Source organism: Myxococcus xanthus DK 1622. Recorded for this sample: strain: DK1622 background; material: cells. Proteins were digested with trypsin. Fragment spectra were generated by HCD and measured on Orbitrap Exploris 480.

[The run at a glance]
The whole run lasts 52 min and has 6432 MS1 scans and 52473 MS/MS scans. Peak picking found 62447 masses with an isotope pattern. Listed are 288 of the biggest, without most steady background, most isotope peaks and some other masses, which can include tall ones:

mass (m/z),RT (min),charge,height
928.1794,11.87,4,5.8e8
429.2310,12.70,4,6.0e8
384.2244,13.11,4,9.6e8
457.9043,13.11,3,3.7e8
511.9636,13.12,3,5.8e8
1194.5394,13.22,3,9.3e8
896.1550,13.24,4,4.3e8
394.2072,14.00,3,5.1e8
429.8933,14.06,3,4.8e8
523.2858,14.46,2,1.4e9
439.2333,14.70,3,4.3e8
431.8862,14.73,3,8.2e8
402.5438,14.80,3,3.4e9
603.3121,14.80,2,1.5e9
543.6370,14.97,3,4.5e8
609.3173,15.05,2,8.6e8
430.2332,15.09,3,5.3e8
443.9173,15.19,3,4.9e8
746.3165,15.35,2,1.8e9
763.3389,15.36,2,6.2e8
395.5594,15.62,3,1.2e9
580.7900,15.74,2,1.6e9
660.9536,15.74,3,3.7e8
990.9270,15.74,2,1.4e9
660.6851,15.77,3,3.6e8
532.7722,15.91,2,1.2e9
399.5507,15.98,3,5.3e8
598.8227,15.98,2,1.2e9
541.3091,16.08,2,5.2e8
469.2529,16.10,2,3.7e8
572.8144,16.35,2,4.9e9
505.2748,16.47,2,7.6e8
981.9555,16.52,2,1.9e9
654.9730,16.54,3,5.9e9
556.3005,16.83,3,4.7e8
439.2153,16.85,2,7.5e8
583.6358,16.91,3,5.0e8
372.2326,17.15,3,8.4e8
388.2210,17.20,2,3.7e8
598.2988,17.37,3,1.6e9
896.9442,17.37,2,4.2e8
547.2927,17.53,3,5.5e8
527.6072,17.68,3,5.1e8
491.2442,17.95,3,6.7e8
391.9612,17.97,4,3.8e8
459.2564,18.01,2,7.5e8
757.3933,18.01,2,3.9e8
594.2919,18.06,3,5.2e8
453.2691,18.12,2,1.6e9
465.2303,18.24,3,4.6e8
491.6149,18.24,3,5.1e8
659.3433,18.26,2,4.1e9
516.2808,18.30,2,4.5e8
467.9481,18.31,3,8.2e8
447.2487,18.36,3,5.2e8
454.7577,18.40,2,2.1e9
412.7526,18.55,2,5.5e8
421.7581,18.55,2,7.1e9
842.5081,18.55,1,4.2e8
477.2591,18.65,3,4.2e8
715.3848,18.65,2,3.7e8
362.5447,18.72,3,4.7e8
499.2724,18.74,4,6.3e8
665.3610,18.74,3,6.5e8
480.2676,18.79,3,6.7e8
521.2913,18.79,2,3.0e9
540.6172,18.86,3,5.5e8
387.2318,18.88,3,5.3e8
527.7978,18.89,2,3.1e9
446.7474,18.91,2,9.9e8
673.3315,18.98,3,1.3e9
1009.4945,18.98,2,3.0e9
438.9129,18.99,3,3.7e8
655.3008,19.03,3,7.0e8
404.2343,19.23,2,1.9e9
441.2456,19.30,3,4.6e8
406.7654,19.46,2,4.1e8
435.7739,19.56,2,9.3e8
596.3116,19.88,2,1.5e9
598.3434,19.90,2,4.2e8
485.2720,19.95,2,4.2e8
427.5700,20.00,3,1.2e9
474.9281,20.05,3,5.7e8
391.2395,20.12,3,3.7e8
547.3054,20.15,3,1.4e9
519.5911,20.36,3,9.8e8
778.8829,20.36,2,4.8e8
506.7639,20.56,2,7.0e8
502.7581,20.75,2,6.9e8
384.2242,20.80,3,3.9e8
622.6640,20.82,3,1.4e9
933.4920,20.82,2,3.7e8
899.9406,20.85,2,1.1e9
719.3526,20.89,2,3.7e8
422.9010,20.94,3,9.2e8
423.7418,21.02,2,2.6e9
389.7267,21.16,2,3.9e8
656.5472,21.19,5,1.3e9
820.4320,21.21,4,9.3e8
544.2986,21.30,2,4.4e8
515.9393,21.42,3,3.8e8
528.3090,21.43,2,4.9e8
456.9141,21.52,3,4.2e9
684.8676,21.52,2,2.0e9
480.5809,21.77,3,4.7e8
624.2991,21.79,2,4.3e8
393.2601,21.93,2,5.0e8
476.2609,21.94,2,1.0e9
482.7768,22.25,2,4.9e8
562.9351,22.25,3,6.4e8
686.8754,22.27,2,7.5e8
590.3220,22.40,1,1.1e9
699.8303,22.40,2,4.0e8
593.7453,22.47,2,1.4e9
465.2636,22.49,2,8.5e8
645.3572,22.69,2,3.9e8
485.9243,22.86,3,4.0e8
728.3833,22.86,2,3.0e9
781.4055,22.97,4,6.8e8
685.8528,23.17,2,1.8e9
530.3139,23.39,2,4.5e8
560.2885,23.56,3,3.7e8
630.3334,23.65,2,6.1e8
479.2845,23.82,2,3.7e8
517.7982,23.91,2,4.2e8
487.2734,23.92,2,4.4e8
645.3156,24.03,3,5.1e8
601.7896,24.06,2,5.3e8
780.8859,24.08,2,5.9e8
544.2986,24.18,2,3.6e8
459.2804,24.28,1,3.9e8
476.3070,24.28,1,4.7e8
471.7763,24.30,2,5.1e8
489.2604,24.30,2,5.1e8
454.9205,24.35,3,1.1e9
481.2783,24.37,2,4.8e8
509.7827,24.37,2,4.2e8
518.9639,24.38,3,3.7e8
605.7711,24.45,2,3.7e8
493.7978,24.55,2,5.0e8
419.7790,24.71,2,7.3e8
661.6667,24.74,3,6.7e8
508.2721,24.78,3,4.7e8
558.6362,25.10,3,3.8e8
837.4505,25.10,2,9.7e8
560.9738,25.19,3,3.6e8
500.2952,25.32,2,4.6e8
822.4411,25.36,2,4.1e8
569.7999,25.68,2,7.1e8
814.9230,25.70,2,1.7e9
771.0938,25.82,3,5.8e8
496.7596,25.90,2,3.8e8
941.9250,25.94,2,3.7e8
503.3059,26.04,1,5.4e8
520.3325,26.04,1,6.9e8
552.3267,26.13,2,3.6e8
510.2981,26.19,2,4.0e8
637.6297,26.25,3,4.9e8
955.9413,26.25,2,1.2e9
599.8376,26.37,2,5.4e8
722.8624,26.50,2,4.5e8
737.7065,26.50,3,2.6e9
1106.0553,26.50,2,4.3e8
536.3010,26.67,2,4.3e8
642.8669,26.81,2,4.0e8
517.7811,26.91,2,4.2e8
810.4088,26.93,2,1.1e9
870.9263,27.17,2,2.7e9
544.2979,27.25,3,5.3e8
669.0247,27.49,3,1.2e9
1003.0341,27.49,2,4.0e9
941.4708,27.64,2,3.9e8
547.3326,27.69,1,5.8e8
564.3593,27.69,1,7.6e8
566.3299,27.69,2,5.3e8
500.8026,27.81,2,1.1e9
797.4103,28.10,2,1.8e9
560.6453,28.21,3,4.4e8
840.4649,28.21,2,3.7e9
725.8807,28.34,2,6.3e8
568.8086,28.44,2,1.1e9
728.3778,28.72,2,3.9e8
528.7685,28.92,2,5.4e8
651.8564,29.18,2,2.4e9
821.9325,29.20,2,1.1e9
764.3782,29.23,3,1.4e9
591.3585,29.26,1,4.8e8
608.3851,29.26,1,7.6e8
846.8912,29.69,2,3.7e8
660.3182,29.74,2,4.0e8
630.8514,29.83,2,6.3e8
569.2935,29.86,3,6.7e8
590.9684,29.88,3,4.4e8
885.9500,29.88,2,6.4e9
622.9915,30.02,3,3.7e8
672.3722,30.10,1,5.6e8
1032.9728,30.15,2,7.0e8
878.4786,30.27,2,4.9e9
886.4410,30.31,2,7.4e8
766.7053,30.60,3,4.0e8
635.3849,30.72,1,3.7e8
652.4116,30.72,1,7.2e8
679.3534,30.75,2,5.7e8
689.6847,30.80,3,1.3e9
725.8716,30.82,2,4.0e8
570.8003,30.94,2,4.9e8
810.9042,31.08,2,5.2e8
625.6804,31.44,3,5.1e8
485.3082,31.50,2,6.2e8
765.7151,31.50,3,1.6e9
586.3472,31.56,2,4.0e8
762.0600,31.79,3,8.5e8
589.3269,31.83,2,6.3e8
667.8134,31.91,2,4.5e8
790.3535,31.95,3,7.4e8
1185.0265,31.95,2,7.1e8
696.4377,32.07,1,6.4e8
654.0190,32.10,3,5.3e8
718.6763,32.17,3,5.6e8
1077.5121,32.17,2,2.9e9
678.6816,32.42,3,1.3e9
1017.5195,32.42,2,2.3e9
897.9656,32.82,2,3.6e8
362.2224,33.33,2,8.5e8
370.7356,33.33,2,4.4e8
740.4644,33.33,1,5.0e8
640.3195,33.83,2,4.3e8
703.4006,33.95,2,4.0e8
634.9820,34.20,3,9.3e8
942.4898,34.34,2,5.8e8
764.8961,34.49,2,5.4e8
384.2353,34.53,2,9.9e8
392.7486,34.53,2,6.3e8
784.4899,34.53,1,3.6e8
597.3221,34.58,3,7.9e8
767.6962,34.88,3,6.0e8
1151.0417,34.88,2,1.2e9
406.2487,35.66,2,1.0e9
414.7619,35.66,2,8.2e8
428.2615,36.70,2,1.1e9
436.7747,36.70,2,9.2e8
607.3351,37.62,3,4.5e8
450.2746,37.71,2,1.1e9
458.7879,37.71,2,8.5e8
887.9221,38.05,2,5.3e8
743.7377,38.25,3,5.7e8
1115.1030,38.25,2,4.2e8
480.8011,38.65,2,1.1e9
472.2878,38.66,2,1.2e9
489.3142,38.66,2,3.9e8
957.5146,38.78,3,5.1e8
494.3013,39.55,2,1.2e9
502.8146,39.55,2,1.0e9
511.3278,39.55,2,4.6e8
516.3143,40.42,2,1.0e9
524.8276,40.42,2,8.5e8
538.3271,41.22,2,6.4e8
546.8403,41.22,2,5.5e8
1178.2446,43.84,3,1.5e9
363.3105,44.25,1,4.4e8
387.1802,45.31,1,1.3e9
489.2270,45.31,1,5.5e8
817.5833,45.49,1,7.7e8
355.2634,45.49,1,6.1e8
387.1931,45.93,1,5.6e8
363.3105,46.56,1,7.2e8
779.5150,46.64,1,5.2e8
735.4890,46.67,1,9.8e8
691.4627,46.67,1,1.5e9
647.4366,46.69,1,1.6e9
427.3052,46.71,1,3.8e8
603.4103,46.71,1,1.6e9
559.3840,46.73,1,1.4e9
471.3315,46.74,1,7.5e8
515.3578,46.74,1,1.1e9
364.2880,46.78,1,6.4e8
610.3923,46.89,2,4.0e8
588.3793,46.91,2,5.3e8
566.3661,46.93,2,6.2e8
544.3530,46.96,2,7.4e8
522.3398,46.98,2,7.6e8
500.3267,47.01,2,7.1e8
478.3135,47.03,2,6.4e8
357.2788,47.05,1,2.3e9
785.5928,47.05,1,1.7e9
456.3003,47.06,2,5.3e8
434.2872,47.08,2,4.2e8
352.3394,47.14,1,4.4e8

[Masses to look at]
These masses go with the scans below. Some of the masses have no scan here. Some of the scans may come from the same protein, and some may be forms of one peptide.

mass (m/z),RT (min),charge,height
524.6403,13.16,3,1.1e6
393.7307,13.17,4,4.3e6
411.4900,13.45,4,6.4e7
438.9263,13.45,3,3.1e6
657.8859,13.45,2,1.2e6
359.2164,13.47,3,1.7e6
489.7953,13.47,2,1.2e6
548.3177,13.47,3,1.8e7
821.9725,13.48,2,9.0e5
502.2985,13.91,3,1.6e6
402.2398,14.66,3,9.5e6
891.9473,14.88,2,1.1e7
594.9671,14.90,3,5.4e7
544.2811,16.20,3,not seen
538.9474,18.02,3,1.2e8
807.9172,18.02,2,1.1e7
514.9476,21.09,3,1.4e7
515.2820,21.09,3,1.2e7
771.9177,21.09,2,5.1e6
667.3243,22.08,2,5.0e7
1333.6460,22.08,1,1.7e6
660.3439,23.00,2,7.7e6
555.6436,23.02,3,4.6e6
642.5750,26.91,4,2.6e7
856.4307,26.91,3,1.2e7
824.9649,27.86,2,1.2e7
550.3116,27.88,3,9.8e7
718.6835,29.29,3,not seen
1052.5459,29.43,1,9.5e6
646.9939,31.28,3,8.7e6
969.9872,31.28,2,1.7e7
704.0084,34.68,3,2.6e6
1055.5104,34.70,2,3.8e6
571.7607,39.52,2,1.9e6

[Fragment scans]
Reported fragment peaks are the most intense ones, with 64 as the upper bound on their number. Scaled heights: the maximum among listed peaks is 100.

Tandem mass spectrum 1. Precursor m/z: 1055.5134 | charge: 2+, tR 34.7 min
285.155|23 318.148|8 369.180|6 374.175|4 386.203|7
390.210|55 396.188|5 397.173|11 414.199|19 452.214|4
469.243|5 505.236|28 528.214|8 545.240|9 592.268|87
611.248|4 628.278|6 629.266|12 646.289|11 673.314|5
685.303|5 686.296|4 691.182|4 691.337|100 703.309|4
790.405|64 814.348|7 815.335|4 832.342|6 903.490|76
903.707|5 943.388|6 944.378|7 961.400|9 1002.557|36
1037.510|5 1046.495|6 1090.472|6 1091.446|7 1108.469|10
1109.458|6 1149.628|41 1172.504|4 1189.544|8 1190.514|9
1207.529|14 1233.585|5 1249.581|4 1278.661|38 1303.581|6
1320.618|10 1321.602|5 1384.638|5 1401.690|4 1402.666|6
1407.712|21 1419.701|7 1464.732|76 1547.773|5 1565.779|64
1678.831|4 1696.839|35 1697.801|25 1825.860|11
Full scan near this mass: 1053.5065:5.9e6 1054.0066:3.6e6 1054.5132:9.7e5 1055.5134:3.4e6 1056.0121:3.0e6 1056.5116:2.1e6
Potential peptides:
1. GNLEMTGEEFVLVVSN[+0.9840]GGTR, probability 0.99
From: Uncharacterized protein (MXAN_4211, Q1D4N7)
Marked peaks: 285.16 [b3], 374.18 [int LEM], 386.20 [a4], 390.21 [y4], 396.19 [b4-H2O], 397.17 [b4-NH3], 414.20 [b4], 505.24 [y5], 528.21 [b5-NH3], 545.24 [b5], 592.27 [y6], 628.28 [b6-H2O], 629.27 [b6-NH3], 646.29 [b6], 685.30 [b7-H2O], 691.34 [y7], 703.31 [b7], 790.41 [y8], 814.35 [b8-H2O], 903.49 [y9], 943.39 [b9-H2O], 961.40 [b9], 1002.56 [y10], 1046.50 [precursor-H2O(2+)], 1108.47 [b10], 1149.63 [y11], 1190.51 [b11-NH3], 1207.53 [b11], 1278.66 [y12], 1303.58 [b12-NH3], 1320.62 [b12], 1402.67 [b13-NH3], 1407.71 [y13], 1464.73 [y14], 1547.77 [y15-H2O], 1565.78 [y15], 1825.86 [y17]

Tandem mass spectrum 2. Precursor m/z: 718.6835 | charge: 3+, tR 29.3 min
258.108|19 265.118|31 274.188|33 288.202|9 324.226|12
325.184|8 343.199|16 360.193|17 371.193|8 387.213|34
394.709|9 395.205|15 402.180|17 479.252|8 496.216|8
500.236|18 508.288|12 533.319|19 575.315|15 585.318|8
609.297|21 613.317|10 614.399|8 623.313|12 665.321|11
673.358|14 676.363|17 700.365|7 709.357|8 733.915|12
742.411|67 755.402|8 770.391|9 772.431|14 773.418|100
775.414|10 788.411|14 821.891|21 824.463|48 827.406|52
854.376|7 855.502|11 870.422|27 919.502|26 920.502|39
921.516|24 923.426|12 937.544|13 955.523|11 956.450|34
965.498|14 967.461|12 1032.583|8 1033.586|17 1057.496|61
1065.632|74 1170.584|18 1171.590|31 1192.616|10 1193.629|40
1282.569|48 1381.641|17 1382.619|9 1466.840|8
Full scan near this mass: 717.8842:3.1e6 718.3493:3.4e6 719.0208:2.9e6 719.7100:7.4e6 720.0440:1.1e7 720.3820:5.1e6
Potential peptides:
1. DEMELVHIEGEVPTSVDVR, probability 0.90
From: Uncharacterized protein (MXAN_4211, Q1D4N7)
Marked peaks: 274.19 [y2], 387.21 [y7(2+)], 500.24 [int PTSVD], 575.32 [y5], 676.36 [y6], 755.40 [y7-H2O], 773.42 [y7], 854.38 [b7], 967.46 [b8], 1282.57 [b11], 1381.64 [b12]
Probably co-isolated: LQC[+57.0215]IFVDNGVLR, 2+, precursor 717.38. Ions: 288.20 [y2], 402.18 [b3], 772.43 [y7], 919.50 [y8], 1032.58 [y9], 1192.62 [y10]

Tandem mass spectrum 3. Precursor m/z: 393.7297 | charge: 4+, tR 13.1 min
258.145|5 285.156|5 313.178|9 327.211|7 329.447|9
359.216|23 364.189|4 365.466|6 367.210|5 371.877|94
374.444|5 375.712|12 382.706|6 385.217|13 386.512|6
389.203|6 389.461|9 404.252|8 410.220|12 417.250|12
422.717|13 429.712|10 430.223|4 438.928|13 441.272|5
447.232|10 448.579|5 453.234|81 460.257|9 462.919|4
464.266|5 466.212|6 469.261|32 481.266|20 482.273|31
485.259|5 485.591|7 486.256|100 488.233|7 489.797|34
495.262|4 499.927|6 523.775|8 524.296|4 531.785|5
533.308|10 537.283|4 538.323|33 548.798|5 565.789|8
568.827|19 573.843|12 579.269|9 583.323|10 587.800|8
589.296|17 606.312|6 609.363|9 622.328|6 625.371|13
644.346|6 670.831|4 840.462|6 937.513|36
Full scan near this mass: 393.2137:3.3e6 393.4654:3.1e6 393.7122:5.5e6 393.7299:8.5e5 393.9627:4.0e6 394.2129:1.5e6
Potential peptides:
1. SAVPAAPPVEKPRPR, probability 0.99
From: Uncharacterized protein (MXAN_4211, Q1D4N7)
Marked peaks: 258.15 [b3], 327.21 [y5(2+)], 329.45 [y12(4+)], 359.22 [y9(3+)], 438.93 [y12(3+)], 441.27 [y7(2+)], 489.80 [y8(2+)], 524.30 [b11(2+)], 538.32 [y9(2+)], 573.84 [y10(2+)], 609.36 [y11(2+)]

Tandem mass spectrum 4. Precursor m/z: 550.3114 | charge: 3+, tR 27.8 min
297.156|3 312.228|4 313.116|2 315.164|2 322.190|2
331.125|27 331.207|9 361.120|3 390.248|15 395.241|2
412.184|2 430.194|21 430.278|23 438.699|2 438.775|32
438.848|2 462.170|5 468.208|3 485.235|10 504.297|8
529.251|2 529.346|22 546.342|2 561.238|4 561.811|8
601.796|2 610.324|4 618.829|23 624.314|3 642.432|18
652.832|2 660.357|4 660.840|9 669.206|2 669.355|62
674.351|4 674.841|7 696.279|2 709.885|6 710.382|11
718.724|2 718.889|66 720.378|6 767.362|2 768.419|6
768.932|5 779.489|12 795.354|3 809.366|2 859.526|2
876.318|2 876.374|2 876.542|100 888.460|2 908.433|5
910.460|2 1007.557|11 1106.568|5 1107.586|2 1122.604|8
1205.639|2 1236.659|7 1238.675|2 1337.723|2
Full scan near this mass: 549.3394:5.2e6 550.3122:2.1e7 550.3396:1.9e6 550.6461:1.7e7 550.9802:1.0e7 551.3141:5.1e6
Potential peptides:
1. LVVTNDMPHLVVVGR, probability 0.99
From: Uncharacterized protein (MXAN_4211, Q1D4N7)
Marked peaks: 297.16 [int VTN-H2O], 312.23 [b3], 313.12 [int TND-H2O], 315.16 [int VTN], 331.13 [int TND], 331.21 [y3], 361.12 [int NDM], 390.25 [y7(2+)], 430.19 [int VTND], 430.28 [y4], 438.78 [y8(2+)], 504.30 [y9(2+)], 529.35 [y5], 546.34 [int PHLVV], 561.81 [y10(2+)], 610.32 [b11(2+)], 618.83 [y11(2+)], 642.43 [y6], 660.36 [y12-H2O(2+)], 660.84 [y12-NH3(2+)], 669.36 [y12(2+)], 709.89 [y13-H2O(2+)], 710.38 [y13-NH3(2+)], 718.89 [y13(2+)], 768.42 [y14(2+)], 779.49 [y7], 859.53 [y8-NH3], 876.54 [y8], 1122.60 [y10], 1236.66 [y11], 1337.72 [y12]

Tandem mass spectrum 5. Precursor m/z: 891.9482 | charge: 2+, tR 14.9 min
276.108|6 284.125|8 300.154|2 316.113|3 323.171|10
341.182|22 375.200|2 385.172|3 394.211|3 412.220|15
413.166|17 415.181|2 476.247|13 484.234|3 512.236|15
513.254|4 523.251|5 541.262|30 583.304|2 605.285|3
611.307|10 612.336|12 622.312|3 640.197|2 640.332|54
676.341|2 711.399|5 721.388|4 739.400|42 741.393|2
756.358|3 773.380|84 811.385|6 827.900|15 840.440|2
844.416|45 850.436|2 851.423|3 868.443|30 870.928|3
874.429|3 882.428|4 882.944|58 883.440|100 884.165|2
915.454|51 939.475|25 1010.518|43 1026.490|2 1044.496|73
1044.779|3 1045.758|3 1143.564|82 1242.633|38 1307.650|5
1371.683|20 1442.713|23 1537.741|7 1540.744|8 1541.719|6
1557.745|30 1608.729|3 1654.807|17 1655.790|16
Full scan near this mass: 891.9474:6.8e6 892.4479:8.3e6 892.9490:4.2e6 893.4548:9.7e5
Potential peptides:
1. KPDAEVVEAAPAETEAR, probability 0.99
From: Uncharacterized protein (MXAN_4211, Q1D4N7)
Marked peaks: 284.13 [int PDA], 300.15 [int AEV], 316.11 [int DAE], 323.17 [b3-H2O], 341.18 [b3], 375.20 [y3], 394.21 [b4-H2O], 412.22 [b4], 413.17 [int PDAE], 415.18 [int DAEV], 476.25 [y4], 512.24 [int PDAEV], 523.25 [b5-H2O], 541.26 [b5], 605.29 [y5], 611.31 [int PDAEVV], 612.34 [a6], 640.33 [b6], 721.39 [b7-H2O], 739.40 [b7], 756.36 [y7-NH3], 773.38 [y7], 827.90 [y16(2+)], 844.42 [y8], 850.44 [b8-H2O], 851.42 [b8-NH3], 868.44 [b8], 882.94 [precursor-H2O(2+)], 883.44 [precursor-NH3(2+)], 915.45 [y9], 939.48 [b9], 1010.52 [b10], 1026.49 [y10-H2O], 1044.50 [y10], 1143.56 [y11], 1242.63 [y12], 1307.65 [b13], 1371.68 [y13], 1442.71 [y14], 1537.74 [b15], 1557.75 [y15], 1654.81 [y16]

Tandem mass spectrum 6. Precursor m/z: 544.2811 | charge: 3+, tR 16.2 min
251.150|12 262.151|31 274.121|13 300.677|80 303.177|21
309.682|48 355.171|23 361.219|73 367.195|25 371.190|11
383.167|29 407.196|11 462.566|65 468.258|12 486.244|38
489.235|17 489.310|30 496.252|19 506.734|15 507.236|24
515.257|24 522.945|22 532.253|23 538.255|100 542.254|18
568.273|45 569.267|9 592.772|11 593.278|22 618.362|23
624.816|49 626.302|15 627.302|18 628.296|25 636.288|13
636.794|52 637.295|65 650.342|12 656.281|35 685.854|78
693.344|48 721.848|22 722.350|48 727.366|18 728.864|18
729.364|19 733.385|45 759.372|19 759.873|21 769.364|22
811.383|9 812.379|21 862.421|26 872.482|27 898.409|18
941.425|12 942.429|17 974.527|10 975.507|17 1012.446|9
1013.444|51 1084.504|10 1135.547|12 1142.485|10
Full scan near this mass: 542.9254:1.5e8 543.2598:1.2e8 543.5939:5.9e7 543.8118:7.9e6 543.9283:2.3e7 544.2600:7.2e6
Potential peptides:
1. IM[+15.9949]AENVELRPSEAR, probability 0.90
From: Uncharacterized protein (MXAN_4211, Q1D4N7)
Marked peaks: 522.95 [precursor-CH4SO(3+)], 542.25 [y5-NH3], 650.34 [y11(2+)], 685.85 [y12(2+)], 693.34 [b12(2+)], 728.86 [b13(2+)], 729.36 [b13(2+) M+1], 759.37 [y13(2+)], 759.87 [y13(2+) M+1]

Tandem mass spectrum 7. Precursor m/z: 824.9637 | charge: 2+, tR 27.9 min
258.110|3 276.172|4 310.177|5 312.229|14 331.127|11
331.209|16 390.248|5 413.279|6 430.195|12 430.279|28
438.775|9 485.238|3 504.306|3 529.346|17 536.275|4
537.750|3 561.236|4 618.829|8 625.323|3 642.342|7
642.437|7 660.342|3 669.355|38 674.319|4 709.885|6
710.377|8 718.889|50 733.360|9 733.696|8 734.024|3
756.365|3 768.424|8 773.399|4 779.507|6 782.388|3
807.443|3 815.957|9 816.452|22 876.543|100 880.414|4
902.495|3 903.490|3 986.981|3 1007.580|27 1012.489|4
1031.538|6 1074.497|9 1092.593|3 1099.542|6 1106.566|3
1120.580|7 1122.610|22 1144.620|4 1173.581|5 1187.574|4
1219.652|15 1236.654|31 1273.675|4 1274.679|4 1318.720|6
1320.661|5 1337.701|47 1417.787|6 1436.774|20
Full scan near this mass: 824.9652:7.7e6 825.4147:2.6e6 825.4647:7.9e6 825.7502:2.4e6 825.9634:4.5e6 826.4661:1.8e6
Same neutral mass as scan 4, in a different charge state and at about the same time. Shared peaks include scan 4's y8(2+), y10, y11, y11(2+), y12, y12(2+), y13(2+) and y14(2+).
Potential peptides:
1. LVVTNDMPHLVVVGR, probability 0.99
From: Uncharacterized protein (MXAN_4211, Q1D4N7)
Marked peaks: 312.23 [b3], 331.13 [int TND], 331.21 [y3], 390.25 [y7(2+)], 413.28 [b4], 430.20 [int VTND], 430.28 [y4], 438.78 [y8(2+)], 529.35 [y5], 618.83 [y11(2+)], 625.32 [b6-NH3], 642.34 [b6], 669.36 [y12(2+)], 709.89 [y13-H2O(2+)], 710.38 [y13-NH3(2+)], 718.89 [y13(2+)], 756.37 [b7-NH3], 768.42 [y14(2+)], 815.96 [precursor-H2O(2+)], 816.45 [precursor-NH3(2+)], 876.54 [y8], 1007.58 [y9], 1092.59 [a10], 1120.58 [b10], 1122.61 [y10], 1219.65 [b11], 1236.65 [y11], 1318.72 [b12], 1337.70 [y12], 1417.79 [b13], 1436.77 [y13]

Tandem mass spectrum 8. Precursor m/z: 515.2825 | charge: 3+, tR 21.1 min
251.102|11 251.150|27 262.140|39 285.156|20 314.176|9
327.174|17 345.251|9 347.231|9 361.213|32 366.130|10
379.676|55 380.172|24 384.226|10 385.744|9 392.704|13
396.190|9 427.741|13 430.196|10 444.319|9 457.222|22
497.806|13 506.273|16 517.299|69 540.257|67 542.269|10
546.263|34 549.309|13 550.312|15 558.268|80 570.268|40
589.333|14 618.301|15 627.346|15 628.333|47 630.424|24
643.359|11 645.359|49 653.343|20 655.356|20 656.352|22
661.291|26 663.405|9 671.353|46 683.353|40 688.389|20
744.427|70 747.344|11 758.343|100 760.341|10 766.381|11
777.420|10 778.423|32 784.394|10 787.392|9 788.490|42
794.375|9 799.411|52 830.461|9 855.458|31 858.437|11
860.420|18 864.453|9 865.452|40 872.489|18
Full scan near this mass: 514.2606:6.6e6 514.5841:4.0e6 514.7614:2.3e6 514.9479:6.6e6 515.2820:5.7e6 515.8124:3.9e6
Potential peptides:
1. HVGYTLQVQGVVDK via the M+1 peak, probability 0.99
From: Uncharacterized protein (MXAN_4211, Q1D4N7)
Marked peaks: 262.14 [y2], 285.16 [int VQG], 314.18 [y6-H2O(2+)], 327.17 [b6-H2O(2+)], 361.21 [y3], 384.23 [int VQGV], 427.74 [y8-H2O(2+)], 457.22 [b4], 517.30 [y5], 540.26 [b5-H2O], 558.27 [b5], 627.35 [y6-H2O], 628.33 [y6-NH3], 643.36 [a6], 645.36 [y6], 653.34 [b6-H2O], 671.35 [b6], 744.43 [y7], 799.41 [b7], 855.46 [y8-NH3], 872.49 [y8]

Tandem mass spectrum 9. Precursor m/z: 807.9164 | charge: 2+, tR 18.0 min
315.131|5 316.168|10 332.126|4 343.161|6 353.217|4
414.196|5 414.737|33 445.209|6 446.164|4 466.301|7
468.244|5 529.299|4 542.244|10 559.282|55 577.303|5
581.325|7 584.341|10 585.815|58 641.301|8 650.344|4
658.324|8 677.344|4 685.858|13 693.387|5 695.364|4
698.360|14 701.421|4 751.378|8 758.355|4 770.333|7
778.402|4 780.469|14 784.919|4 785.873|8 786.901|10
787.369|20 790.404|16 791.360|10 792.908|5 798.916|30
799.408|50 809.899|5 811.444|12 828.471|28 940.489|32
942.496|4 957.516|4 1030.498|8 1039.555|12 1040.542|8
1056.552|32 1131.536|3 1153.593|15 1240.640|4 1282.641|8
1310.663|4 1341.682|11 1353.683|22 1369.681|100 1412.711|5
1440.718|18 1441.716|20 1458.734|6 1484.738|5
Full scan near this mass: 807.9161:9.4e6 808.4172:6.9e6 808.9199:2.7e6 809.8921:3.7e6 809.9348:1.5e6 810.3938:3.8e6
Against scan 6, the neutral mass is about 16.00 Da lighter. Shared peaks include scan 6's y11(2+) and y12(2+). Shifted by that mass, divided by the ion's charge: scan 6's y13(2+) to 751.38.
Potential peptides:
1. IMAENVELRPSEAR, probability 0.99
From: Uncharacterized protein (MXAN_4211, Q1D4N7)
Marked peaks: 315.13 [int AEN], 316.17 [b3], 332.13 [int MAE], 343.16 [int ENV], 414.20 [int AENV], 414.74 [y7(2+)], 445.21 [b4], 559.28 [y5], 577.30 [b10(2+)], 585.82 [y10(2+)], 641.30 [b6-NH3], 650.34 [y11(2+)], 658.32 [b6], 677.34 [y12-NH3(2+)], 685.86 [y12(2+)], 698.36 [y6-NH3], 751.38 [y13(2+)], 770.33 [b7-NH3], 787.37 [b7], 798.92 [precursor-H2O(2+)], 799.41 [precursor-NH3(2+)], 811.44 [y7-NH3], 828.47 [y7], 940.49 [y8-NH3], 957.52 [y8], 1039.56 [y9-NH3], 1056.55 [b9], 1153.59 [b10], 1240.64 [b11], 1282.64 [y11-NH3], 1341.68 [a12], 1353.68 [y12-NH3], 1369.68 [b12], 1440.72 [b13], 1441.72 [b13 M+1], 1484.74 [y13-NH3]

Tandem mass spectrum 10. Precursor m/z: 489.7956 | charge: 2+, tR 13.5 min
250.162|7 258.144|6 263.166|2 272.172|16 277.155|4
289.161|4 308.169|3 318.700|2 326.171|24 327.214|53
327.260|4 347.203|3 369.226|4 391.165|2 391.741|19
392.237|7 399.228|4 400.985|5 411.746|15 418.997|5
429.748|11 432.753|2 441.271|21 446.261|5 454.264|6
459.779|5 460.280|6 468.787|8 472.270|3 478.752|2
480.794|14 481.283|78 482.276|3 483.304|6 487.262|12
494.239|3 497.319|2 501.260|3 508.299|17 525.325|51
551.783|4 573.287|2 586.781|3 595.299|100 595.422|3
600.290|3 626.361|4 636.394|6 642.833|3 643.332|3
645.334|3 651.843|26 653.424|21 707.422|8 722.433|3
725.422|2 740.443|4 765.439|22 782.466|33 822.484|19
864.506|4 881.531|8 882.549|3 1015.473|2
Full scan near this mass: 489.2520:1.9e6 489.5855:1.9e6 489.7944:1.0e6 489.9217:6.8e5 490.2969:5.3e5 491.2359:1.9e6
Potential peptides:
1. PVEKPRPR, probability 0.98
From: Uncharacterized protein (MXAN_4211, Q1D4N7)
Marked peaks: 258.14 [int EK], 263.17 [y4(2+)], 272.17 [y2], 318.70 [y5-NH3(2+)], 326.17 [b3], 327.21 [y5(2+)], 391.74 [y6(2+)], 432.75 [y7-NH3(2+)], 441.27 [y7(2+)], 454.26 [b4], 480.79 [precursor-H2O(2+)], 481.28 [precursor-NH3(2+)], 508.30 [y4-NH3], 525.33 [y4], 636.39 [y5-NH3], 653.42 [y5], 707.42 [b6], 765.44 [y6-NH3], 782.47 [y6], 864.51 [y7-NH3], 881.53 [y7]

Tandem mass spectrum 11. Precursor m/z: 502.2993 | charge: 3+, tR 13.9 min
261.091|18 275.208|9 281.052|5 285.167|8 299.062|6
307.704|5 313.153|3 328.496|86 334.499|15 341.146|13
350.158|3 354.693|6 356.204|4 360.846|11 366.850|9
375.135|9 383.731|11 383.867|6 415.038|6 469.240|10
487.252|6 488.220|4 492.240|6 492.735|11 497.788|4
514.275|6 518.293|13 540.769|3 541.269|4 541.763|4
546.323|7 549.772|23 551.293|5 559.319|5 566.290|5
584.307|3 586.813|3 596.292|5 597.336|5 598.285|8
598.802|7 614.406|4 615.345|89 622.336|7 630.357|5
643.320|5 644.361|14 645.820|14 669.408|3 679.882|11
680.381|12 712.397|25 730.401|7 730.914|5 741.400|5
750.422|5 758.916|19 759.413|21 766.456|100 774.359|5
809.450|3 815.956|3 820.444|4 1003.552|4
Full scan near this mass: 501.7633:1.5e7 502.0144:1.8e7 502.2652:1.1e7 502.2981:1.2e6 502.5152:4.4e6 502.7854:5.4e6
Potential peptides:
1. ATKLPPPGEPLTKR, probability 0.60
From: Uncharacterized protein (MXAN_4211, Q1D4N7), if the peptide is right
Marked peaks: 307.70 [y5(2+)], 497.79 [y9(2+)], 546.32 [y10(2+)], 614.41 [y5]

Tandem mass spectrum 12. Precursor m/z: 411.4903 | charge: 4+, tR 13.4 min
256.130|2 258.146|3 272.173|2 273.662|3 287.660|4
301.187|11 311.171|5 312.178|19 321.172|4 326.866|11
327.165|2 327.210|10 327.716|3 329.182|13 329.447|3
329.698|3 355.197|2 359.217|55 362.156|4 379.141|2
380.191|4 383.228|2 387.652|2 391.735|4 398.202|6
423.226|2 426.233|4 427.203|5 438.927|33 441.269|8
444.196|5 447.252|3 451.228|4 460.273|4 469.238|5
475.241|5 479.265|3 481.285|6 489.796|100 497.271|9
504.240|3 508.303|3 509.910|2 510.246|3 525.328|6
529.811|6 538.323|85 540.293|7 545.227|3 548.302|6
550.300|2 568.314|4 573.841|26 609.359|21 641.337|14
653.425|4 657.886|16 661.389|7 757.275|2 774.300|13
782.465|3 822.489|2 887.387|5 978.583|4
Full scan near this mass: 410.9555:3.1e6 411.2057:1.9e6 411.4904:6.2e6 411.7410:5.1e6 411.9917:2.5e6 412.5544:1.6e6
Relative to scan 3, this peptide measures about 71.04 Da heavier. Recurring here: scan 3's y7(2+), y8(2+), y9(2+), y9(3+), y10(2+), y11(2+) and y12(3+). Shifted by that mass: that scan's b3 to 329.18 (b4 here).
Potential peptides:
1. ASAVPAAPPVEKPRPR, probability 0.99
From: Uncharacterized protein (MXAN_4211, Q1D4N7)
Marked peaks: 258.15 [int EK], 272.17 [y2], 301.19 [a4], 311.17 [b4-H2O], 326.87 [y8(3+)], 329.18 [b4], 355.20 [int EKP], 359.22 [y9(3+)], 391.74 [y6(2+)], 423.23 [int PPVE], 426.23 [b5], 438.93 [y12(3+)], 441.27 [y7(2+)], 479.27 [b6-H2O], 481.29 [y8-NH3(2+)], 489.80 [y8(2+)], 497.27 [b6], 508.30 [y4-NH3], 525.33 [y4], 529.81 [y9-NH3(2+)], 538.32 [y9(2+)], 550.30 [b7-H2O], 568.31 [b7], 573.84 [y10(2+)], 609.36 [y11(2+)], 653.43 [y5], 657.89 [y12(2+)], 782.47 [y6], 978.58 [y8]
Probably co-isolated: HSHLVLTSAAAK, 3+, precursor 412.23. Ions: 362.16 [b3], 475.24 [b4], 548.30 [y6], 661.39 [y7]

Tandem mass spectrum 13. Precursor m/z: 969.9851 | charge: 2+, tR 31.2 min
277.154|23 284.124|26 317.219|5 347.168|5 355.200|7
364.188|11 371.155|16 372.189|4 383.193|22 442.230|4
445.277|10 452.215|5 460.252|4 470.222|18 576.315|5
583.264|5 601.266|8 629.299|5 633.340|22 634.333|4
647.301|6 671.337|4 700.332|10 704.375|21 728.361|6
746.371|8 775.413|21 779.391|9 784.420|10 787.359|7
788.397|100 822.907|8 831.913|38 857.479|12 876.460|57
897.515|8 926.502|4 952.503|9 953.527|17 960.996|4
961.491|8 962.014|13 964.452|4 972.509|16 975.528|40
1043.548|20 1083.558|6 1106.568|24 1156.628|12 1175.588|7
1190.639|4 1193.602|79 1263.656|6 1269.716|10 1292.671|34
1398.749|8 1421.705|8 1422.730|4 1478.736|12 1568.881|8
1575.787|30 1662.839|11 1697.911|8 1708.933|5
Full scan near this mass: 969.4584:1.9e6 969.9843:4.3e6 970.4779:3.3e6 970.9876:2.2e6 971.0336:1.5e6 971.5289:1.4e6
Potential peptides:
1. YLSPGEVSMVTAAGMGAGIK, probability 0.99
From: Uncharacterized protein (MXAN_4211, Q1D4N7)
Marked peaks: 277.15 [b2], 284.12 [int PGE], 317.22 [y3], 355.20 [int LSPG], 364.19 [b3], 371.16 [int SPGE], 383.19 [int PGEV], 445.28 [y5], 470.22 [int PGEVS], 576.32 [y6], 601.27 [int PGEVSM], 629.30 [b6-H2O], 633.34 [y7], 647.30 [b6], 704.38 [y8], 728.36 [b7-H2O], 746.37 [b7], 775.41 [y9], 779.39 [y17-H2O(2+)], 788.40 [y17(2+)], 822.91 [y18-H2O(2+)], 831.91 [y18(2+)], 876.46 [y10], 964.45 [b9], 975.53 [y11], 1106.57 [y12], 1175.59 [y13-H2O], 1193.60 [y13], 1292.67 [y14], 1421.71 [y15], 1478.74 [y16], 1575.79 [y17]

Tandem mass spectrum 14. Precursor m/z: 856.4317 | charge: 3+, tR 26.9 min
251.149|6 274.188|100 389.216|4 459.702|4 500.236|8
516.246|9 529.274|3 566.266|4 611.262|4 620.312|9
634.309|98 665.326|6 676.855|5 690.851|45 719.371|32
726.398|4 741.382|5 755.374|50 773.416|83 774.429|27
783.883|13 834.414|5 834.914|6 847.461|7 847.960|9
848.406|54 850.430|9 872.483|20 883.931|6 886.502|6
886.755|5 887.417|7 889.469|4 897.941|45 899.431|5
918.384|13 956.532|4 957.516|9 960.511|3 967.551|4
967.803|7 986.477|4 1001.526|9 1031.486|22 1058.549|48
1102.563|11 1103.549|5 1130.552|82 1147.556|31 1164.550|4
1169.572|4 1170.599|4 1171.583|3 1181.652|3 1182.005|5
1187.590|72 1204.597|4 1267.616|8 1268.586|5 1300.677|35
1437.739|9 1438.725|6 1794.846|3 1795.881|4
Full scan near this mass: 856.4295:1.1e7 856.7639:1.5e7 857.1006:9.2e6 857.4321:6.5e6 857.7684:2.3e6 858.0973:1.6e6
Compared with scan 2, this peptide measures about 413.24 Da heavier. Shared peaks include that scan's y2 and y7. Moved by the same mass: scan 2's b7 to 1267.62 (b11 here).
Potential peptides:
1. AVSRDEMELVHIEGEVPTSVDVR, probability 0.99
From: Uncharacterized protein (MXAN_4211, Q1D4N7)
Marked peaks: 251.15 [int HI], 274.19 [y2], 389.22 [y3], 459.70 [b8(2+)], 500.24 [int PTSVD], 516.25 [b9(2+)], 529.27 [b5], 634.31 [b11(2+)], 690.85 [b12(2+)], 719.37 [y13(2+)], 755.37 [b13(2+)], 773.42 [y7], 783.88 [b14(2+)], 848.41 [b15(2+)], 850.43 [precursor-H2O(3+)], 872.48 [y8], 897.94 [b16(2+)], 1001.53 [y9], 1031.49 [b9], 1058.55 [y10], 1102.56 [a10], 1130.55 [b10], 1147.56 [b21(2+)], 1169.57 [y11-H2O], 1187.59 [y11], 1267.62 [b11], 1300.68 [y12], 1437.74 [y13]

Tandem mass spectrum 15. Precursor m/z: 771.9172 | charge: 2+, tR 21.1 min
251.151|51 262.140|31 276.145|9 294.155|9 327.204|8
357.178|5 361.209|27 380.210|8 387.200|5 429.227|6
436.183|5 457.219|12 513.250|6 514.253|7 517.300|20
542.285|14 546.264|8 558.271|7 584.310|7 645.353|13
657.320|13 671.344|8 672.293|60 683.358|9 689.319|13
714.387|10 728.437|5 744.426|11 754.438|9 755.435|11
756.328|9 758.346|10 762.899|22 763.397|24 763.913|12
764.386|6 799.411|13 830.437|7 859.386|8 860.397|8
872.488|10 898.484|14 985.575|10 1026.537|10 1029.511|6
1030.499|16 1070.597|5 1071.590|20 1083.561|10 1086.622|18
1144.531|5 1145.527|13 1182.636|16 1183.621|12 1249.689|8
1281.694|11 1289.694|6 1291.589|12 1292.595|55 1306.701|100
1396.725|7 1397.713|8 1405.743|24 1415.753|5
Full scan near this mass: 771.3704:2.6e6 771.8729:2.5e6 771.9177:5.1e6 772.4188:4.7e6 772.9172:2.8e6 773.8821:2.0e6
Potential peptides:
1. HVGYTLQVQGVVDK, probability 0.99
From: Uncharacterized protein (MXAN_4211, Q1D4N7)
Marked peaks: 262.14 [y2], 276.15 [b3-H2O], 294.16 [b3], 361.21 [y3], 429.23 [a4], 457.22 [b4], 517.30 [y5], 542.29 [b10(2+)], 558.27 [b5], 645.35 [y6], 671.34 [b6], 744.43 [y7], 762.90 [precursor-H2O(2+)], 763.40 [precursor-NH3(2+)], 799.41 [b7], 872.49 [y8], 898.48 [b8], 985.58 [y9], 1026.54 [b9], 1083.56 [b10], 1086.62 [y10], 1182.64 [b11], 1249.69 [y11], 1281.69 [b12], 1289.69 [y12-NH3], 1306.70 [y12], 1396.73 [b13], 1405.74 [y13]

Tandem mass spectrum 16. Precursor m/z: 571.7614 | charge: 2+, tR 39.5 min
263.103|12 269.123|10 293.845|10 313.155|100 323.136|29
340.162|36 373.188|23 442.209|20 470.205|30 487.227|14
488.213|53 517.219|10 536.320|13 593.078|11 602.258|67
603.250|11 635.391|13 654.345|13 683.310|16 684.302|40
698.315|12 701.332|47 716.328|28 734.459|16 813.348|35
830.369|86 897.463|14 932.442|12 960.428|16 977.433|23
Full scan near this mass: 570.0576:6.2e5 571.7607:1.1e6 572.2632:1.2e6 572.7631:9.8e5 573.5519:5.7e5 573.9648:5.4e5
Potential peptides:
1. NPGAFDVEFF, probability 0.99
From: Uncharacterized protein (MXAN_4211, Q1D4N7)
Marked peaks: 263.10 [int FD], 269.12 [b3], 313.16 [y2], 323.14 [b4-NH3], 340.16 [b4], 373.19 [int PGAF], 470.21 [b5-NH3], 487.23 [b5], 488.21 [int PGAFD], 602.26 [b6], 683.31 [b7-H2O], 684.30 [b7-NH3], 701.33 [b7], 813.35 [b8-NH3], 830.37 [b8], 977.43 [b9]

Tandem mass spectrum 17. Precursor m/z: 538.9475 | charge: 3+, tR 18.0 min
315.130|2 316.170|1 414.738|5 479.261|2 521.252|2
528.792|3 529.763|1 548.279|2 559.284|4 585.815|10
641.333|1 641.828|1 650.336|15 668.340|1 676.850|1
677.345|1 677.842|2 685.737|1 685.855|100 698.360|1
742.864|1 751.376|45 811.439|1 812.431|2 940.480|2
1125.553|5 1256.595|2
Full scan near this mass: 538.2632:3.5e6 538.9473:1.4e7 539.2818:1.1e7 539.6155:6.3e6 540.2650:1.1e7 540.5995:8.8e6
The same neutral mass as scan 9, at another charge and at about the same time. The peaks in common include scan 9's b3, y5, y7(2+), y10(2+), y11(2+), y12(2+) and y13(2+).
Potential peptides:
1. IMAENVELRPSEAR, probability 0.99
From: Uncharacterized protein (MXAN_4211, Q1D4N7)
Marked peaks: 315.13 [int AEN], 316.17 [b3], 414.74 [y7(2+)], 479.26 [y8(2+)], 528.79 [y9(2+)], 559.28 [y5], 585.82 [y10(2+)], 641.33 [y11-H2O(2+)], 641.83 [y11-NH3(2+)], 650.34 [y11(2+)], 676.85 [y12-H2O(2+)], 677.35 [y12-NH3(2+)], 677.84 [y12-NH3(2+) M+1], 685.86 [y12(2+)], 698.36 [y6-NH3], 742.86 [y13-NH3(2+)], 751.38 [y13(2+)], 811.44 [y7-NH3], 940.48 [y8-NH3]

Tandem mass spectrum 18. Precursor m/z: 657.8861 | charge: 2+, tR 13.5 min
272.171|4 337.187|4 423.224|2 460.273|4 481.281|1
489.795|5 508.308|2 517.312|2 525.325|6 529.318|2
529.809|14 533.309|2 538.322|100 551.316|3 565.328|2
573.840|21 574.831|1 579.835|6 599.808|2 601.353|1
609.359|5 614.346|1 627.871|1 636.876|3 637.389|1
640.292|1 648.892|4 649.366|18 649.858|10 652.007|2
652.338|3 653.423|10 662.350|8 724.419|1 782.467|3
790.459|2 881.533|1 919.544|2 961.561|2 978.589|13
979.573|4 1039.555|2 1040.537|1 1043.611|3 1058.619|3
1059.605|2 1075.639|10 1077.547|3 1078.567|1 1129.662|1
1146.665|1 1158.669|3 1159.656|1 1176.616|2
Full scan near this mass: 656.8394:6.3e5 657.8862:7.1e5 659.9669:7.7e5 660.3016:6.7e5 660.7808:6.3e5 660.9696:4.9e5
Against scan 3, this peptide measures about 257.13 Da lighter. Shared peaks include that scan's y8(2+), y9(2+), y10(2+) and y11(2+).
Potential peptides:
1. PAAPPVEKPRPR, probability 0.99
From: Uncharacterized protein (MXAN_4211, Q1D4N7)
Marked peaks: 272.17 [y2], 337.19 [b4], 423.22 [int PPVE], 481.28 [y8-NH3(2+)], 489.80 [y8(2+)], 525.33 [y4], 529.32 [y9-H2O(2+)], 529.81 [y9-NH3(2+)], 533.31 [b6], 538.32 [y9(2+)], 551.32 [int PPVEK], 565.33 [y10-NH3(2+)], 573.84 [y10(2+)], 609.36 [y11(2+)], 649.37 [precursor-NH3(2+)], 653.42 [y5], 662.35 [b7], 782.47 [y6], 881.53 [y7], 961.56 [y8-NH3], 978.59 [y8], 1043.61 [b10], 1058.62 [y9-NH3], 1075.64 [y9], 1146.67 [y10]

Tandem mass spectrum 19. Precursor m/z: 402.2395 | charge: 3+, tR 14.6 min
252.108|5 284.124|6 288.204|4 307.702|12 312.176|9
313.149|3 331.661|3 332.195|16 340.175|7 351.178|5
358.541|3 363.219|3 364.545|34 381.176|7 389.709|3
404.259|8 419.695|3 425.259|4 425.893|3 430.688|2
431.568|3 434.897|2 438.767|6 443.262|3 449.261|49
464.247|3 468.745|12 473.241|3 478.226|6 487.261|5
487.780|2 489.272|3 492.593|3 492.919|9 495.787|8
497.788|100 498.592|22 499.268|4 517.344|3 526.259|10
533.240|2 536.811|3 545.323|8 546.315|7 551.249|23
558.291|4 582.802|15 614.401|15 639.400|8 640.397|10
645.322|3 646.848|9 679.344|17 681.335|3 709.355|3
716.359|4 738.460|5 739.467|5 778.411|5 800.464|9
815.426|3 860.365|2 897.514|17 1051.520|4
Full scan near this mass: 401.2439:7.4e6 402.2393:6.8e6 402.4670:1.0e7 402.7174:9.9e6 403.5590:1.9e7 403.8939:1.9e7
Potential peptides:
1. LPPPGEPLTKR, probability 0.99
From: Uncharacterized protein (MXAN_4211, Q1D4N7)
Marked peaks: 284.12 [int PGE], 307.70 [y5(2+)], 332.20 [y9(3+)], 363.22 [y6-H2O(2+)], 364.55 [y10(3+)], 381.18 [int PPGE], 404.26 [y3], 449.26 [y8(2+)], 478.23 [int PPPGE], 489.27 [y9-NH3(2+)], 497.79 [y9(2+)], 517.34 [y4], 546.32 [y10(2+)], 614.40 [y5], 800.46 [y7], 897.51 [y8]
Probably co-isolated: LSNKIDSAVKGEMSK, 4+, precursor 402.47. Ions: 443.26 [b4], 551.25 [y5], 679.34 [y6], 778.41 [y7]

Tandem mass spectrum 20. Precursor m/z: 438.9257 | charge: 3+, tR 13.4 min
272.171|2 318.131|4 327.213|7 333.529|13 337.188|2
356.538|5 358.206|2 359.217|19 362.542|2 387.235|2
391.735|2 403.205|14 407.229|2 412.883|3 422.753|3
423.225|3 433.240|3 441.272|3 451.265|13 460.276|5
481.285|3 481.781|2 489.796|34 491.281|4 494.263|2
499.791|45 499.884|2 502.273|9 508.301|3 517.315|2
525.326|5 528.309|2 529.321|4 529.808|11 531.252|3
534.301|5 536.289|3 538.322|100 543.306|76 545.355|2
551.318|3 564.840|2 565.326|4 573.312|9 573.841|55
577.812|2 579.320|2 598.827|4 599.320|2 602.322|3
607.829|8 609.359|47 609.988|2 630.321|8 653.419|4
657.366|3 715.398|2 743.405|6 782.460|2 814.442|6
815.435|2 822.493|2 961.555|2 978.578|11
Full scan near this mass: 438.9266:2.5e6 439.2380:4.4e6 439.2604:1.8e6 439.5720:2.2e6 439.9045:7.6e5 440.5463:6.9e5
The same neutral mass as scan 18, at another charge and at about the same time. Recurring here: that scan's y4, y5, y6, y8, y8(2+), y9(2+), y10(2+) and y11(2+).
Potential peptides:
1. PAAPPVEKPRPR, probability 0.99
From: Uncharacterized protein (MXAN_4211, Q1D4N7)
Marked peaks: 272.17 [y2], 327.21 [y5(2+)], 337.19 [b4], 359.22 [y9(3+)], 391.74 [y6(2+)], 423.23 [int PPVE], 441.27 [y7(2+)], 481.29 [y8-NH3(2+)], 489.80 [y8(2+)], 508.30 [y4-NH3], 525.33 [y4], 529.32 [y9-H2O(2+)], 529.81 [y9-NH3(2+)], 538.32 [y9(2+)], 551.32 [int PPVEK], 564.84 [y10-H2O(2+)], 565.33 [y10-NH3(2+)], 573.84 [y10(2+)], 609.36 [y11(2+)], 653.42 [y5], 782.46 [y6], 961.56 [y8-NH3], 978.58 [y8]

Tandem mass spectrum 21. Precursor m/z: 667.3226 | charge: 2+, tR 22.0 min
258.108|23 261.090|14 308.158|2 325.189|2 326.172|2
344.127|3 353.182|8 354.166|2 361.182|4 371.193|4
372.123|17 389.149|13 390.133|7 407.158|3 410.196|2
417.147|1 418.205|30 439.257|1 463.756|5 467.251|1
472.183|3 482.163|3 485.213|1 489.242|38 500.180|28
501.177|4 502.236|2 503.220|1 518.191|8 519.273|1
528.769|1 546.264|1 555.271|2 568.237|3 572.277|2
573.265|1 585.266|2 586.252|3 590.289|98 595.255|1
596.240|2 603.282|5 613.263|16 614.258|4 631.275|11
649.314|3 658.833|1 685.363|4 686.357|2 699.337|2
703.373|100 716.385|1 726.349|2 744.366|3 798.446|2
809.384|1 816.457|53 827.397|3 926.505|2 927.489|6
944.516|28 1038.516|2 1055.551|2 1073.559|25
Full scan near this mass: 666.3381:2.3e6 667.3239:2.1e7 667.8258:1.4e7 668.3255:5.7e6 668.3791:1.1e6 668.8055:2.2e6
Potential peptides:
1. EMEQLLTAGEGR, probability 0.99
From: Uncharacterized protein (MXAN_4211, Q1D4N7)
Marked peaks: 258.11 [int EQ], 261.09 [b2], 353.18 [int EQL-H2O], 361.18 [y3], 371.19 [int EQL], 372.12 [b3-H2O], 389.15 [int MEQ], 390.13 [b3], 418.21 [y4], 463.76 [y9-H2O(2+)], 489.24 [y5], 500.18 [b4-H2O], 502.24 [int MEQL], 518.19 [b4], 528.77 [y10-NH3(2+)], 572.28 [y6-H2O], 573.27 [y6-NH3], 590.29 [y6], 603.28 [a5], 613.26 [b5-H2O], 631.28 [b5], 685.36 [y7-H2O], 703.37 [y7], 726.35 [b6-H2O], 744.37 [b6], 798.45 [y8-H2O], 816.46 [y8], 827.40 [b7-H2O], 926.51 [y9-H2O], 927.49 [y9-NH3], 944.52 [y9], 1055.55 [y10-H2O], 1073.56 [y10]

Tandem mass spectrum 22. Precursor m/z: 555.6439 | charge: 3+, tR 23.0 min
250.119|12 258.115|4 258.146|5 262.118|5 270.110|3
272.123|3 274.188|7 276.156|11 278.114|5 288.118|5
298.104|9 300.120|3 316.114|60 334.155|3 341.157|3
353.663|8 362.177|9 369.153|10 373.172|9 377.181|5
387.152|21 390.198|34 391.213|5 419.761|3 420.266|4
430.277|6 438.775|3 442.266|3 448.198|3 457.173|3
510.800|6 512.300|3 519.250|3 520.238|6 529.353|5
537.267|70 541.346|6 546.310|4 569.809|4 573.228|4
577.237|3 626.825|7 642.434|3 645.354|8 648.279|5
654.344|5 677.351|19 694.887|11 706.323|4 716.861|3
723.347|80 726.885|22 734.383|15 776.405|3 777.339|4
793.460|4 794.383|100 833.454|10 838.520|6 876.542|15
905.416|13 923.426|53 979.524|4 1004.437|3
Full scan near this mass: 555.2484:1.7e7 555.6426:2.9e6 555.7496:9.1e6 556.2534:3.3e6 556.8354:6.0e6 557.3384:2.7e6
Relative to scan 7, this peptide measures about 16.00 Da heavier. The peaks in common include scan 7's y4, y5, y8 and y8(2+). Moved by the same mass, divided by the ion's charge: scan 7's y11(2+) to 626.83, y12(2+) to 677.35, y13(2+) to 726.89, y14(2+) to 776.41.
Potential peptides:
1. LVVTNDM[+15.9949]PHLVVVGR, probability 0.90
From: Uncharacterized protein (MXAN_4211, Q1D4N7)
Marked peaks: 430.28 [y4], 438.78 [y8(2+)], 512.30 [y9(2+)], 529.35 [y5], 569.81 [y10(2+)], 626.83 [y11(2+)], 642.43 [y6], 645.35 [y12-CH4SO(2+)], 677.35 [y12(2+)], 694.89 [y13-CH4SO(2+)], 726.89 [y13(2+)], 776.41 [y14(2+)], 876.54 [y8]

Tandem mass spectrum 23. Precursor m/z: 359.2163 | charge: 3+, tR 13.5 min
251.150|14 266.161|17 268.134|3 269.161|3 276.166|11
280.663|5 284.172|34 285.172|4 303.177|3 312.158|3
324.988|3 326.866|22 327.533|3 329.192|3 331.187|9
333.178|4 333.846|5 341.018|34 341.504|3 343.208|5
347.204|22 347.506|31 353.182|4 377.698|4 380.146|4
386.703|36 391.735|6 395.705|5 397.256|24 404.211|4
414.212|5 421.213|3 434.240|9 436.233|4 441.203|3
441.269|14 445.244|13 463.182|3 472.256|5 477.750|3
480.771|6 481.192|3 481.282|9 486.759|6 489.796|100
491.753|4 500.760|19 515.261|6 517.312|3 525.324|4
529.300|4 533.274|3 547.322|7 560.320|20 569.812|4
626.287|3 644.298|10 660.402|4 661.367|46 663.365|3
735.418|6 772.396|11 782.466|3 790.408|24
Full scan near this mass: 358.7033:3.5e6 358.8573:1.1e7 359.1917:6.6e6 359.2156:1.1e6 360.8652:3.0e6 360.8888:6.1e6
Relative to scan 10, this peptide measures about 97.05 Da heavier. The two peak together, so the shorter may have broken off the longer in the ion source. The peaks in common include that scan's y4, y6, y6(2+) and y7(2+).
Potential peptides:
1. PPVEKPRPR, probability 0.90
From: Uncharacterized protein (MXAN_4211, Q1D4N7)
Marked peaks: 276.17 [b5(2+)], 326.87 [y8(3+)], 391.74 [y6(2+)], 441.27 [y7(2+)], 481.28 [y8-NH3(2+)], 489.80 [y8(2+)], 525.32 [y4], 782.47 [y6]

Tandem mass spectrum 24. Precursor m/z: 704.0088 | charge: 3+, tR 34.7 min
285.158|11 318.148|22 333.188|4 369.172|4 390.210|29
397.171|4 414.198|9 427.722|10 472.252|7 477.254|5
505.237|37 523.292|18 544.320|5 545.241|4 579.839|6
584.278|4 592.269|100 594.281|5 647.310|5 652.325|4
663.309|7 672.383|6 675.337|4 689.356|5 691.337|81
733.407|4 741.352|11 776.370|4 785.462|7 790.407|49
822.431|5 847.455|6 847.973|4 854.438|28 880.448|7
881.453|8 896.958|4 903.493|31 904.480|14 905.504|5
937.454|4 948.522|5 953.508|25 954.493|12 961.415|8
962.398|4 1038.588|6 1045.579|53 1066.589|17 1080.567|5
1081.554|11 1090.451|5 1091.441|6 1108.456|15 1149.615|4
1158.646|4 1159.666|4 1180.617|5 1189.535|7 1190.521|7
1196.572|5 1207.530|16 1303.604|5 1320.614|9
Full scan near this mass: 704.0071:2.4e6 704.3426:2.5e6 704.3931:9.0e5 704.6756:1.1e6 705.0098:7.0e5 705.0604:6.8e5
The same neutral mass as scan 1, at another charge and at about the same time. Recurring here: scan 1's b11, b12, y4, y5, y6, y7, y8 and y9.
Potential peptides:
1. GNLEMTGEEFVLVVSN[+0.9840]GGTR, probability 0.99
From: Uncharacterized protein (MXAN_4211, Q1D4N7)
Marked peaks: 285.16 [b3], 333.19 [y3], 390.21 [y4], 397.17 [b4-NH3], 414.20 [b4], 505.24 [y5], 545.24 [b5], 592.27 [y6], 691.34 [y7], 790.41 [y8], 903.49 [y9], 1090.45 [b10-H2O], 1091.44 [b10-NH3], 1108.46 [b10], 1207.53 [b11], 1320.61 [b12]

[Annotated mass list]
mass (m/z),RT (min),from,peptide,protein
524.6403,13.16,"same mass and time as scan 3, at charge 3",SAVPAAPPVEKPRPR,Uncharacterized protein (Q1D4N7)
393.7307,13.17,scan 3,SAVPAAPPVEKPRPR,Uncharacterized protein (Q1D4N7)
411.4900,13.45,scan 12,ASAVPAAPPVEKPRPR,Uncharacterized protein (Q1D4N7)
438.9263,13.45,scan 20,PAAPPVEKPRPR,Uncharacterized protein (Q1D4N7)
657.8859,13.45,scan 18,PAAPPVEKPRPR,Uncharacterized protein (Q1D4N7)
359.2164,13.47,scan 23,PPVEKPRPR,Uncharacterized protein (Q1D4N7)
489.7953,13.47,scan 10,PVEKPRPR,Uncharacterized protein (Q1D4N7)
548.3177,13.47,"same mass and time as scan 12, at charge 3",ASAVPAAPPVEKPRPR,Uncharacterized protein (Q1D4N7)
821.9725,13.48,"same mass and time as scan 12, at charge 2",ASAVPAAPPVEKPRPR,Uncharacterized protein (Q1D4N7)
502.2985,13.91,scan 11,ATKLPPPGEPLTKR (uncertain),"Uncharacterized protein (Q1D4N7), if the peptide is right"
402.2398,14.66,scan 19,LPPPGEPLTKR,Uncharacterized protein (Q1D4N7)
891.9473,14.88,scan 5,KPDAEVVEAAPAETEAR,Uncharacterized protein (Q1D4N7)
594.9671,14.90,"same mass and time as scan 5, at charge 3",KPDAEVVEAAPAETEAR,Uncharacterized protein (Q1D4N7)
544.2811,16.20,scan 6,IM[+15.9949]AENVELRPSEAR,Uncharacterized protein (Q1D4N7)
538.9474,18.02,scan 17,IMAENVELRPSEAR,Uncharacterized protein (Q1D4N7)
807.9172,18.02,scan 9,IMAENVELRPSEAR,Uncharacterized protein (Q1D4N7)
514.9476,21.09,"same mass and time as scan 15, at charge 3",HVGYTLQVQGVVDK,Uncharacterized protein (Q1D4N7)
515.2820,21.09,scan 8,HVGYTLQVQGVVDK via the M+1 peak,Uncharacterized protein (Q1D4N7)
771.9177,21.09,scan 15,HVGYTLQVQGVVDK,Uncharacterized protein (Q1D4N7)
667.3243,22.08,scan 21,EMEQLLTAGEGR,Uncharacterized protein (Q1D4N7)
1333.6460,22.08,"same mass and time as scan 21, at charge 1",EMEQLLTAGEGR,Uncharacterized protein (Q1D4N7)
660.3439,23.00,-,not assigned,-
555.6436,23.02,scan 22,LVVTNDM[+15.9949]PHLVVVGR,Uncharacterized protein (Q1D4N7)
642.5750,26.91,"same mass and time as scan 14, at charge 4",AVSRDEMELVHIEGEVPTSVDVR,Uncharacterized protein (Q1D4N7)
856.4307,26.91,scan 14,AVSRDEMELVHIEGEVPTSVDVR,Uncharacterized protein (Q1D4N7)
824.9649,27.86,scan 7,LVVTNDMPHLVVVGR,Uncharacterized protein (Q1D4N7)
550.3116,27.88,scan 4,LVVTNDMPHLVVVGR,Uncharacterized protein (Q1D4N7)
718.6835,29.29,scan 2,DEMELVHIEGEVPTSVDVR,Uncharacterized protein (Q1D4N7)
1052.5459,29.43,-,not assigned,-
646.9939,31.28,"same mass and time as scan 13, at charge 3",YLSPGEVSMVTAAGMGAGIK,Uncharacterized protein (Q1D4N7)
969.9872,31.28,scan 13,YLSPGEVSMVTAAGMGAGIK,Uncharacterized protein (Q1D4N7)
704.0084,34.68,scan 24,GNLEMTGEEFVLVVSN[+0.9840]GGTR,Uncharacterized protein (Q1D4N7)
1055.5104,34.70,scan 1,GNLEMTGEEFVLVVSN[+0.9840]GGTR,Uncharacterized protein (Q1D4N7)
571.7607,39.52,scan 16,NPGAFDVEFF,Uncharacterized protein (Q1D4N7)

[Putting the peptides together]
- Scans 1, 2, 3, 4, 5, 6, 7, 8, 9, 10, 12, 13, 14, 15, 16, 17, 18, 19, 20, 21, 22, 23 and 24: 16 peptides of Uncharacterized protein (MXAN_4211, Q1D4N7). These scans cover residues 118-133, 137-159, 171-185, 235-251, 254-273, 280-299, 318-331, 339-375 and 428-437 of its 459 residues. Scan 11 may belong here too.